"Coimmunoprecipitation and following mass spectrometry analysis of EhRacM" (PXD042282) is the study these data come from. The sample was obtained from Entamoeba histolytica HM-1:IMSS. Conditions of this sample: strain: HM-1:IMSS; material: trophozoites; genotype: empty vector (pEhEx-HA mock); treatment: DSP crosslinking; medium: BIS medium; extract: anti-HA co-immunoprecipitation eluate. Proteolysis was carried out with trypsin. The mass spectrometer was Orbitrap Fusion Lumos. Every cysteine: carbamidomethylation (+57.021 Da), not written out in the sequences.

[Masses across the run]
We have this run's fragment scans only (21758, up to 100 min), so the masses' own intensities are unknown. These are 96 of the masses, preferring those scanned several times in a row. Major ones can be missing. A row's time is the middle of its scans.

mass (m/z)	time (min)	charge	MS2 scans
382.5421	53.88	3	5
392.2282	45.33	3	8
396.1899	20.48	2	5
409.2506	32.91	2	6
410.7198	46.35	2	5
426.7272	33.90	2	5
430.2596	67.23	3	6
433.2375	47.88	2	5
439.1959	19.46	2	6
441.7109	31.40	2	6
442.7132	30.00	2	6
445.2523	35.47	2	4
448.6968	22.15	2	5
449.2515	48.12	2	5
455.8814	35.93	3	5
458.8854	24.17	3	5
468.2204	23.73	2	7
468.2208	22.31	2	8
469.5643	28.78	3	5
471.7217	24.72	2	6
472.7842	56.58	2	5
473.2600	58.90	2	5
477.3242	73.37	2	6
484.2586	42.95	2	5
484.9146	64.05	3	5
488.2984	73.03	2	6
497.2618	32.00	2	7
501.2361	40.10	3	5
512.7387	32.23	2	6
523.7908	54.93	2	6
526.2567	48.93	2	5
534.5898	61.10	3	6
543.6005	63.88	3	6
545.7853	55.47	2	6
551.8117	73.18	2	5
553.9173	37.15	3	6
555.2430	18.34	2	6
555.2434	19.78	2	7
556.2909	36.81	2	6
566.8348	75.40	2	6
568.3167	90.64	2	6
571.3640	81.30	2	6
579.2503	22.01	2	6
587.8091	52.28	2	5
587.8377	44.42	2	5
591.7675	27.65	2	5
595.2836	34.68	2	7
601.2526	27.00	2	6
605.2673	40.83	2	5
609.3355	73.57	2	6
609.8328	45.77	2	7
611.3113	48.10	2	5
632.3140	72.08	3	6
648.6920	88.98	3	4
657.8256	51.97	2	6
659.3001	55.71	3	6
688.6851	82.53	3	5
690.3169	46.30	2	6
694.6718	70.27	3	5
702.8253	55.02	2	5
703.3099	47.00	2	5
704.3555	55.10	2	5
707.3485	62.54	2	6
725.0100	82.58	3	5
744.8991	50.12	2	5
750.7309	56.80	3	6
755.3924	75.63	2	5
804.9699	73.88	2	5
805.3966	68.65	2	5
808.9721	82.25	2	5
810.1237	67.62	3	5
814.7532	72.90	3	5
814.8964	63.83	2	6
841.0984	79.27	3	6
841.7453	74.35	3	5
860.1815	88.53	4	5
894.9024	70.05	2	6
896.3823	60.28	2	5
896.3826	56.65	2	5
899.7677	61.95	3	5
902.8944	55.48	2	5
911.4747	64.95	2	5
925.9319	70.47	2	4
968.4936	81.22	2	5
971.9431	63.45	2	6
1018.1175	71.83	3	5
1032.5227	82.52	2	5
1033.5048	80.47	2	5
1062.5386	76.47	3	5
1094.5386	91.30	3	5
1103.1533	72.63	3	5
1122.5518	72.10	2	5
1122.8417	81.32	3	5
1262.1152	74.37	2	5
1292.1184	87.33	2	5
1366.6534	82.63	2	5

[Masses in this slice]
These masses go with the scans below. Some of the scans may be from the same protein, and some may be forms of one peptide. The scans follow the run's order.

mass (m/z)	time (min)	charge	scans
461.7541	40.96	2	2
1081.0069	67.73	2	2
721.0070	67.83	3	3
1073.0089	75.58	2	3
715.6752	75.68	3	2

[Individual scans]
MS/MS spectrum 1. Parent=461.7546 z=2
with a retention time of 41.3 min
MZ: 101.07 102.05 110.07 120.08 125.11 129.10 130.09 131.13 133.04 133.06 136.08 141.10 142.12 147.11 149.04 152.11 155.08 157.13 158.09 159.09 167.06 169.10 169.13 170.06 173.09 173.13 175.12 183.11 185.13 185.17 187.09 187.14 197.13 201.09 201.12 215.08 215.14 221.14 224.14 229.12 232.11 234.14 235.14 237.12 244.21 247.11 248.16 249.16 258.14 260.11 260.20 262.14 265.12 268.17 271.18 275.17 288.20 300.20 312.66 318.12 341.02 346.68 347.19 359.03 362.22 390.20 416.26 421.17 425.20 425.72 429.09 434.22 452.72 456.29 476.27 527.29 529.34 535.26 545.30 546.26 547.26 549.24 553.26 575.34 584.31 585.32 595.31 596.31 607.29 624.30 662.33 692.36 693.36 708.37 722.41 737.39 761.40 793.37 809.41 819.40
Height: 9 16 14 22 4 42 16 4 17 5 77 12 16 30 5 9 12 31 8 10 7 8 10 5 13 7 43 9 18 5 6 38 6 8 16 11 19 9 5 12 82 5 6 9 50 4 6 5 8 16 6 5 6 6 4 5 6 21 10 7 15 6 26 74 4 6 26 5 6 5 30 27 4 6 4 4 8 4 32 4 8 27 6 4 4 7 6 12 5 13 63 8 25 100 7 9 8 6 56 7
Assigned peaks: y1 (175.12); y2 (288.20); y3 (416.26); y4 (545.30); y5 (708.37); y6 (809.41); b2 (215.14); y1-NH3 (158.09); y2-NH3 (271.18); y4-H2O (527.29); b2-H2O (197.13); a2 (187.14); int. YEQ (421.17); Imm-Q (101.07); Imm-E (102.05); Imm-Y (136.08)
ID: LTYEQIR, 0.99
From: Glycerophosphoryl diester phosphodiesterase, putative (EHI_189860, C4M708)

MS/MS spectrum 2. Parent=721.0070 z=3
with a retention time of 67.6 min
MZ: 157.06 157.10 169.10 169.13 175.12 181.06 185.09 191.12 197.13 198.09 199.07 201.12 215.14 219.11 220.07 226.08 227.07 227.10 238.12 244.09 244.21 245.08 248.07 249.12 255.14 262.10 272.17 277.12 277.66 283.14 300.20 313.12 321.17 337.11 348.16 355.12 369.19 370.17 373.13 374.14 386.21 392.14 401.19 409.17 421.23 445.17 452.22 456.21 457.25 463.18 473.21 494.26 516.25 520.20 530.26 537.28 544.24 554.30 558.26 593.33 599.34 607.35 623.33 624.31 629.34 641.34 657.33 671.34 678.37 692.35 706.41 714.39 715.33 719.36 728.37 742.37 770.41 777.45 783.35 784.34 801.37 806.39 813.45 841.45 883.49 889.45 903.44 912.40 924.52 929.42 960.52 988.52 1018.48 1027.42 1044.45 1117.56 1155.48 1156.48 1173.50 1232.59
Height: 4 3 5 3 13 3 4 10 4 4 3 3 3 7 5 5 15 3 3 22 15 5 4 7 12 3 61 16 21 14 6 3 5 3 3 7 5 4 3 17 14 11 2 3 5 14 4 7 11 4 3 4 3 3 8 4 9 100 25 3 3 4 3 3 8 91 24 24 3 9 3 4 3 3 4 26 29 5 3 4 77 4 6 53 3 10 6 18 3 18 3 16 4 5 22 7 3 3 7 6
Assigned peaks: y1 (175.12); y2 (272.17); y3 (386.21); y4 (457.25); y5 (554.30); y5²⁺ (277.66); y6 (641.34); y6²⁺ (321.17); y7 (801.37); y7²⁺ (401.19); y8 (929.42); y9 (1044.45); y10 (1173.50); b2 (197.13); b4 (473.21); b5 (544.24); b6 (657.33); b7 (770.41); b8 (841.45); b9 (988.52); b10 (1117.56); b11 (1232.59); y2-NH3 (255.14); y3-NH3 (369.19); y5-NH3 (537.28); y6-H2O (623.33); y6-NH3 (624.31); y7-H2O (783.35); y7-NH3 (784.34); y8-NH3 (912.40); y8-H2O²⁺ (456.21); y9-NH3 (1027.42); y10-H2O (1155.48); y10-NH3 (1156.48); b6-CH4SO (593.33); b7-CH4SO (706.41); b8-CH4SO (777.45); b9-CH4SO (924.52); a2 (169.13); a5 (516.25); a8 (813.45); a9 (960.52); precursor-NH3³⁺ (715.33); int. SP-CO (157.10); int. PA (169.10); int. SP (185.09); int. AF-CO (191.12); int. AF (219.11); int. CS-CO (220.07); int. ED-H2O (227.07); int. PE (227.10); int. DQ (244.09); int. ED (245.08); int. CS (248.07); int. FE-CO (249.12); int. FE (277.12); int. PAN (283.14); int. AFE (348.16); int. EDQ-H2O (355.12); int. SPAN (370.17); int. EDQ (373.13); int. PEM[+15.9949] (374.14); int. FED (392.14); int. PEM[+15.9949]A (445.17); int. AFED (463.18); int. FEDQ (520.20); int. PEM[+15.9949]AL (558.26); int. PEM[+15.9949]ALL (671.34)
ID: VPEM[+15.9949]ALLAFEDQCSPANPR, 0.99
From: Aldehyde-alcohol dehydrogenase 2 (ADH2, Q24803)

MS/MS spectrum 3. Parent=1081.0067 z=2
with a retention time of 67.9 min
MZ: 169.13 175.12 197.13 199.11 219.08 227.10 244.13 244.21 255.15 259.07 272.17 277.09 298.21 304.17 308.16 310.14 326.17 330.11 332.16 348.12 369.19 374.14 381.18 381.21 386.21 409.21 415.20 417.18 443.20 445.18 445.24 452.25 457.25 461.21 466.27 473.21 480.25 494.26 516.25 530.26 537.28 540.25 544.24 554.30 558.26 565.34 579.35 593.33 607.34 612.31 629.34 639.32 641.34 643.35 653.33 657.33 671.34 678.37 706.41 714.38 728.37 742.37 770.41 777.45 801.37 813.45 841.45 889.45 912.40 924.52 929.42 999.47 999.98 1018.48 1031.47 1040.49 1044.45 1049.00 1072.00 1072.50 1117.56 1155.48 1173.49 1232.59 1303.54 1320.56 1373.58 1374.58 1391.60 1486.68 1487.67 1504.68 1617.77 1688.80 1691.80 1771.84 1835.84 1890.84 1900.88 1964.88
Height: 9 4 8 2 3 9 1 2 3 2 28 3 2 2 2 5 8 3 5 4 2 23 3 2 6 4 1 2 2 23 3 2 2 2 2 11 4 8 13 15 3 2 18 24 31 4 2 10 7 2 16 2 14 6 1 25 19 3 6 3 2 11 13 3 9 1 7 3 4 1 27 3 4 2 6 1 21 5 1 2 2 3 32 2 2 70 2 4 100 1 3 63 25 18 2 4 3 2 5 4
Same neutral mass as scan 2, at another charge and at about the same time. The peaks in common include that scan's y3, y4, y5, y6, y7, y8, y9 and y10.
Assigned peaks: y1 (175.12); y2 (272.17); y3 (386.21); y4 (457.25); y5 (554.30); y6 (641.34); y7 (801.37); y8 (929.42); y9 (1044.45); y10 (1173.49); y11 (1320.56); y12 (1391.60); y13 (1504.68); y14 (1617.77); y15 (1688.80); y16 (1835.84); y17 (1964.88); y18²⁺ (1031.47); b2 (197.13); b3 (326.17); b4 (473.21); b5 (544.24); b6 (657.33); b7 (770.41); b8 (841.45); b10 (1117.56); b11 (1232.59); y2-NH3 (255.15); y3-NH3 (369.19); y5-NH3 (537.28); y8-NH3 (912.40); y10-H2O (1155.48); y11-NH3 (1303.54); y12-H2O (1373.58); y12-NH3 (1374.58); y13-H2O (1486.68); y13-NH3 (1487.67); y16-CH4SO (1771.84); y17-CH4SO (1900.88); y18-CH4SO²⁺ (999.47); b3-H2O (308.16); b4-CH4SO (409.21); b5-CH4SO (480.25); b6-CH4SO (593.33); b6-H2O (639.32); b7-CH4SO (706.41); b8-CH4SO (777.45); b9-CH4SO (924.52); a2 (169.13); a5 (516.25); a6 (629.34); a8 (813.45); precursor-CH4SO²⁺ (1049.00); precursor-H2O²⁺ (1072.00); int. PE-CO (199.11); int. M[+15.9949]A (219.08); int. PE (227.10); int. EM[+15.9949]-H2O (259.07); int. EM[+15.9949] (277.09); int. ALL (298.21); int. EM[+15.9949]A-H2O (330.11); int. M[+15.9949]AL (332.16); int. EM[+15.9949]A (348.12); int. PEM[+15.9949] (374.14); int. PEM[+15.9949]A (445.18); int. EM[+15.9949]AL (461.21); int. PEM[+15.9949]AL (558.26); int. PEM[+15.9949]ALL (671.34); y18-CH4SO²⁺+i (999.98); precursor-H2O²⁺+i (1072.50)
ID: VPEM[+15.9949]ALLAFEDQCSPANPR, 0.99
From: Aldehyde-alcohol dehydrogenase 2 (ADH2, Q24803)

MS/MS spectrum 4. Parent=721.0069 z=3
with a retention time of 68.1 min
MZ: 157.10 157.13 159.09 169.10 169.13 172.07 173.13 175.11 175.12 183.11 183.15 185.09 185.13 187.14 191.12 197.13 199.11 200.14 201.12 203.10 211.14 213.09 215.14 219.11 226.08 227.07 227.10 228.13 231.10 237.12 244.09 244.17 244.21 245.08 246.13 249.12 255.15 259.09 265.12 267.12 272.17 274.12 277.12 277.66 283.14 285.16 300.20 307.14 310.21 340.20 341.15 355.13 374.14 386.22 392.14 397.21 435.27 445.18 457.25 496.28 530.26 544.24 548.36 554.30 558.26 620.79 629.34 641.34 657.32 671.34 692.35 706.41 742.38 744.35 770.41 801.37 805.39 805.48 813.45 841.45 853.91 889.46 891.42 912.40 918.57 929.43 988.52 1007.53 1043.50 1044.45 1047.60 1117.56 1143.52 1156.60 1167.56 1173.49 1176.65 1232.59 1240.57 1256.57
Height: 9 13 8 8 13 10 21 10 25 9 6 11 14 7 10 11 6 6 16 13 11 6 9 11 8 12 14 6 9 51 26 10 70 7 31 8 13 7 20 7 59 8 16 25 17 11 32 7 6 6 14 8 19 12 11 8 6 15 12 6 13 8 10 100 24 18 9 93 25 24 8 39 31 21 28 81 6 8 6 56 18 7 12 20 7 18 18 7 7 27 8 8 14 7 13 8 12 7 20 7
Same neutral mass as scan 3, in a different charge state and at about the same time. Recurring here: scan 3's y3, y4, y5, y6, y7, y8, y9 and y10.
Assigned peaks: y1 (175.12); y2 (272.17); y3 (386.22); y4 (457.25); y5 (554.30); y5²⁺ (277.66); y6 (641.34); y7 (801.37); y8 (929.43); y9 (1044.45); y10 (1173.49); b2 (197.13); b5 (544.24); b6 (657.32); b7 (770.41); b8 (841.45); b9 (988.52); b10 (1117.56); b11 (1232.59); y2-NH3 (255.15); y8-NH3 (912.40); b7-CH4SO (706.41); a2 (169.13); a8 (813.45); int. PAN (283.14); int. PEM[+15.9949] (374.14); int. FED (392.14); int. PEM[+15.9949]A (445.18); int. PEM[+15.9949]AL (558.26); int. PEM[+15.9949]ALL (671.34)
ID: VPEM[+15.9949]ALLAFEDQCSPANPR, 0.99
From: Aldehyde-alcohol dehydrogenase 2 (ADH2, Q24803)

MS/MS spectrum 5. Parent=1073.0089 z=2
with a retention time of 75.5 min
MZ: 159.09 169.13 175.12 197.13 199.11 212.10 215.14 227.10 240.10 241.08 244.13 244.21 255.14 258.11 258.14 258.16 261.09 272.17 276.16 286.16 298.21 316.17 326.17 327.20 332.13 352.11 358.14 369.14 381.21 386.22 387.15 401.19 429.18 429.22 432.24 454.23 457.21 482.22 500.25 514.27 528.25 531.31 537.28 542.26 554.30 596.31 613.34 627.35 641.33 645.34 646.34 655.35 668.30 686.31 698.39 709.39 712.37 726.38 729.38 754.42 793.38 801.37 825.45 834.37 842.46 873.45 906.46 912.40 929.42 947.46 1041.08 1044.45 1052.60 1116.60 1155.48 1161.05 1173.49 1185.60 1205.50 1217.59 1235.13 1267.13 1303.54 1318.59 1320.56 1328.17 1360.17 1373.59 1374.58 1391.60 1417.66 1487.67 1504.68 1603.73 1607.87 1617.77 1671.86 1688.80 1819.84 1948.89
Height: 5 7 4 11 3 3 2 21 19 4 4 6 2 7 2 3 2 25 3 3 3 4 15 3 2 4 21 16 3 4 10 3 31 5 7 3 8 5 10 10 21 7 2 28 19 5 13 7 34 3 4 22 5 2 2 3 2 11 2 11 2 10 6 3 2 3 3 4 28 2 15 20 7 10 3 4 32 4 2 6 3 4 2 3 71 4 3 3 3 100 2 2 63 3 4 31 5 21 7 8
Against scan 3, the neutral mass is about 16.00 Da lighter. Shared peaks include that scan's y7, y8, y9, y10, y11, y12, y14 and y15. Shifted by that mass: that scan's b4 to 457.21, b5 to 528.25, b6 to 641.33, b7 to 754.42, b8 to 825.45.
Assigned peaks: y1 (175.12); y2 (272.17); y3 (386.22); y5 (554.30); y7 (801.37); y8 (929.42); y9 (1044.45); y10 (1173.49); y11 (1320.56); y12 (1391.60); y14 (1617.77); y15 (1688.80); y16 (1819.84); y17 (1948.89); b2 (197.13); b3 (326.17); b4 (457.21); b5 (528.25); b6 (641.33); b7 (754.42); b8 (825.45); b13 (1504.68); y2-NH3 (255.14); y5-NH3 (537.28); y8-NH3 (912.40); y10-H2O (1155.48); y11-NH3 (1303.54); y12-H2O (1373.59); y12-NH3 (1374.58); b13-NH3 (1487.67); a2 (169.13); a4 (429.22); a5 (500.25); int. PE-CO (199.11); int. NP (212.10); int. PE (227.10); int. EM (261.09); int. ALL (298.21); int. MAL (316.17); int. EMA (332.13); int. PEM (358.14); int. PEMA (429.18); int. PEMAL (542.26); int. PEMALL (655.35)
ID: VPEMALLAFEDQCSPANPR, 0.99
From: Aldehyde-alcohol dehydrogenase 2 (ADH2, Q24803)
Another precursor seems to contribute: EQEIWVINYQDEPTKNDPILM[+15.9949]DVGVEK/3 at m/z 1073.52, with b2 (258.11); y2 (276.16); b3 (387.15); y4 (432.24); y5 (531.31); y6 (646.34); b5 (686.31); y7 (793.38); y8 (906.46); y10 (1116.60); y15 (1671.86)

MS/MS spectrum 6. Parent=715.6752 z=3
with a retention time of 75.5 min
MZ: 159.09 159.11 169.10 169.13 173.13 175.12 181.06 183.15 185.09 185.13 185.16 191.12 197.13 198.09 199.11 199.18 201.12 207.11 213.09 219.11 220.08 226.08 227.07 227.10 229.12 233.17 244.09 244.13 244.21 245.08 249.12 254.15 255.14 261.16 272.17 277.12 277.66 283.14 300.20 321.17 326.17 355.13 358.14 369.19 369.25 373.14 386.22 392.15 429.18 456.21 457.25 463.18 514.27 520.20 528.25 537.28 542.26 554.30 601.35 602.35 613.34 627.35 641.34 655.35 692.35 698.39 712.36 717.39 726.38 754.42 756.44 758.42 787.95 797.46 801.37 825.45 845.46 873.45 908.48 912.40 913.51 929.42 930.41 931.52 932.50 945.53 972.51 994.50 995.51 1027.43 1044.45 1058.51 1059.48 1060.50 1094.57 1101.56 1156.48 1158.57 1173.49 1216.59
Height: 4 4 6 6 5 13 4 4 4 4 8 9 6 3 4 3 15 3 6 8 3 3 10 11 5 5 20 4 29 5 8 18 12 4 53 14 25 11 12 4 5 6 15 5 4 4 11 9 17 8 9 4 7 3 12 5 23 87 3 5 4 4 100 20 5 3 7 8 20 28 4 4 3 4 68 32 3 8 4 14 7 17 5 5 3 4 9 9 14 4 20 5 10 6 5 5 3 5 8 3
The same neutral mass as scan 5, at another charge and at about the same time. Recurring here: scan 5's y1, y2, y3, y5, y7, y8, y9 and y10.
Assigned peaks: y1 (175.12); y2 (272.17); y3 (386.22); y4 (457.25); y5 (554.30); y5²⁺ (277.66); y6²⁺ (321.17); y7 (801.37); y8 (929.42); y9 (1044.45); y10 (1173.49); b2 (197.13); b3 (326.17); b5 (528.25); b6 (641.34); b7 (754.42); b8 (825.45); b10 (1101.56); b11 (1216.59); y2-NH3 (255.14); y3-NH3 (369.19); y5-NH3 (537.28); y8-NH3 (912.40); y8-H2O²⁺ (456.21); y9-NH3 (1027.43); y10-NH3 (1156.48); a2 (169.13); a6 (613.34); a8 (797.46); int. PA (169.10); int. SP (185.09); int. AL (185.13); int. AF-CO (191.12); int. PE-CO (199.11); int. AF (219.11); int. ED-H2O (227.07); int. PE (227.10); int. DQ (244.09); int. ED (245.08); int. FE-CO (249.12); int. FE (277.12); int. PAN (283.14); int. EDQ-H2O (355.13); int. PEM (358.14); int. ALLA (369.25); int. EDQ (373.14); int. FED (392.15); int. PEMA (429.18); int. AFED (463.18); int. FEDQ (520.20); int. PEMAL (542.26); int. PEMALL (655.35)
ID: VPEMALLAFEDQCSPANPR, 0.99
From: Aldehyde-alcohol dehydrogenase 2 (ADH2, Q24803)

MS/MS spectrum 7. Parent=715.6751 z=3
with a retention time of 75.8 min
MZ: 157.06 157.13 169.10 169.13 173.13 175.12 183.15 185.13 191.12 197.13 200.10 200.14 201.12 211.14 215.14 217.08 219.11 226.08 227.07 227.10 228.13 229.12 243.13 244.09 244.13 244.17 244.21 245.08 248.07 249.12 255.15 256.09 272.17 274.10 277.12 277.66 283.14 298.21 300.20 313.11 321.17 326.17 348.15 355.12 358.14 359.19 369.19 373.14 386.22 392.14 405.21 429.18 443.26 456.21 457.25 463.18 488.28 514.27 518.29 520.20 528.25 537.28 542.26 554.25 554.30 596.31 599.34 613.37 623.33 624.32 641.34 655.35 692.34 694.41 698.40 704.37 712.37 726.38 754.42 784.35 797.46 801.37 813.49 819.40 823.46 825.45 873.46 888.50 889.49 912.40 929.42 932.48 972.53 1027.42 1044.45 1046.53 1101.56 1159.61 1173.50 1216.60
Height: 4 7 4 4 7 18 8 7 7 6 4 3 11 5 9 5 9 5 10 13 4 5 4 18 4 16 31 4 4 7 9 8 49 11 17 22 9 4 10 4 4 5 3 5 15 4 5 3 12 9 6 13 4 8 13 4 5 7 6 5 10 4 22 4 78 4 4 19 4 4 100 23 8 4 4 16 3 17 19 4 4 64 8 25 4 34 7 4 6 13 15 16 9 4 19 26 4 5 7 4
Same neutral mass as scan 5, at another charge and at about the same time. Recurring here: that scan's y1, y2, y3, y5, y7, y8, y9 and y10.
Assigned peaks: y1 (175.12); y2 (272.17); y3 (386.22); y4 (457.25); y5 (554.30); y5²⁺ (277.66); y6²⁺ (321.17); y7 (801.37); y8 (929.42); y9 (1044.45); y10 (1173.50); b2 (197.13); b3 (326.17); b5 (528.25); b6 (641.34); b7 (754.42); b8 (825.45); b9 (972.53); b10 (1101.56); b11 (1216.60); y2-NH3 (255.15); y3-NH3 (369.19); y5-NH3 (537.28); y6-NH3 (624.32); y7-NH3 (784.35); y8-NH3 (912.40); y8-H2O²⁺ (456.21); y9-NH3 (1027.42); b6-H2O (623.33); a2 (169.13); a8 (797.46); int. AL-CO (157.13); int. PA (169.10); int. AL (185.13); int. AF-CO (191.12); int. ED-CO (217.08); int. AF (219.11); int. ED-H2O (227.07); int. PE (227.10); int. DQ (244.09); int. ED (245.08); int. CS (248.07); int. FE-CO (249.12); int. FE (277.12); int. PAN (283.14); int. ALL (298.21); int. AFE (348.15); int. EDQ-H2O (355.12); int. PEM (358.14); int. EDQ (373.14); int. FED (392.14); int. PEMA (429.18); int. AFED (463.18); int. FEDQ (520.20); int. PEMAL (542.26); int. PEMALL (655.35)
ID: VPEMALLAFEDQCSPANPR, 0.99
From: Aldehyde-alcohol dehydrogenase 2 (ADH2, Q24803)

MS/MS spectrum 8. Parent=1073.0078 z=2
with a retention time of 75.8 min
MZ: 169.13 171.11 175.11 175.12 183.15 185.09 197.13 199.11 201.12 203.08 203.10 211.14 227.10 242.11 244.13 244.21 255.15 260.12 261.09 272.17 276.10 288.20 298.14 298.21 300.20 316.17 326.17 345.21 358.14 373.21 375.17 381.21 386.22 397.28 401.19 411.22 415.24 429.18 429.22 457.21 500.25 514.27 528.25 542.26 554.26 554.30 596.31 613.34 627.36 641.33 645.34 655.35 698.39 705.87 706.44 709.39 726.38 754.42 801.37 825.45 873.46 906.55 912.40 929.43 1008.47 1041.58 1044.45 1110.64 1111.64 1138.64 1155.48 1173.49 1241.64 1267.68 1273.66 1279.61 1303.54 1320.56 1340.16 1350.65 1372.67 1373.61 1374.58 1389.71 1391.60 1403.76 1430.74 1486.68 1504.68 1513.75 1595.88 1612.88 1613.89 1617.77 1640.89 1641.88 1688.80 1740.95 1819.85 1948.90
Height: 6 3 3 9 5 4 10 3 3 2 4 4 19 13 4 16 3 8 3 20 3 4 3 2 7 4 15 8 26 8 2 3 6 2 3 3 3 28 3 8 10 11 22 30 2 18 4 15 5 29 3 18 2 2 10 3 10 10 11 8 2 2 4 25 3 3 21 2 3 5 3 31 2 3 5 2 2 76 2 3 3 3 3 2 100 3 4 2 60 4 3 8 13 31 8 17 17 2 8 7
Same precursor as scan 5 and at about the same time. The peaks in common include scan 5's y9, y10, y11, y12, y14, y15, y16 and y17.
Assigned peaks: y1 (175.12); y2 (272.17); y3 (386.22); y5 (554.30); y7 (801.37); y8 (929.43); y9 (1044.45); y10 (1173.49); y11 (1320.56); y12 (1391.60); y14 (1617.77); y15 (1688.80); y16 (1819.85); y17 (1948.90); b2 (197.13); b3 (326.17); b4 (457.21); b5 (528.25); b6 (641.33); b7 (754.42); b8 (825.45); b13 (1504.68); y2-NH3 (255.15); y8-NH3 (912.40); y10-H2O (1155.48); y11-NH3 (1303.54); y12-NH3 (1374.58); a2 (169.13); a4 (429.22); a5 (500.25); int. SP (185.09); int. PE-CO (199.11); int. MA (203.08); int. PE (227.10); int. EM (261.09); int. ALL (298.21); int. MAL (316.17); int. PEM (358.14); int. PEMA (429.18); int. PEMAL (542.26); int. PEMALL (655.35)
ID: VPEMALLAFEDQCSPANPR, 0.99
From: Aldehyde-alcohol dehydrogenase 2 (ADH2, Q24803)

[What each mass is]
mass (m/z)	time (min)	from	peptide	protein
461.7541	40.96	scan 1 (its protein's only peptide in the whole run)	LTYEQIR	Glycerophosphoryl diester phosphodiesterase, putative (C4M708) (rests on one peptide)
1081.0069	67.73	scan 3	VPEM[+15.9949]ALLAFEDQCSPANPR	ADH2
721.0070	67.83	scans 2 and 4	VPEM[+15.9949]ALLAFEDQCSPANPR	ADH2
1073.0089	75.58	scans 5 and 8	VPEMALLAFEDQCSPANPR	ADH2
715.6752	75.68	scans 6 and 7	VPEMALLAFEDQCSPANPR	ADH2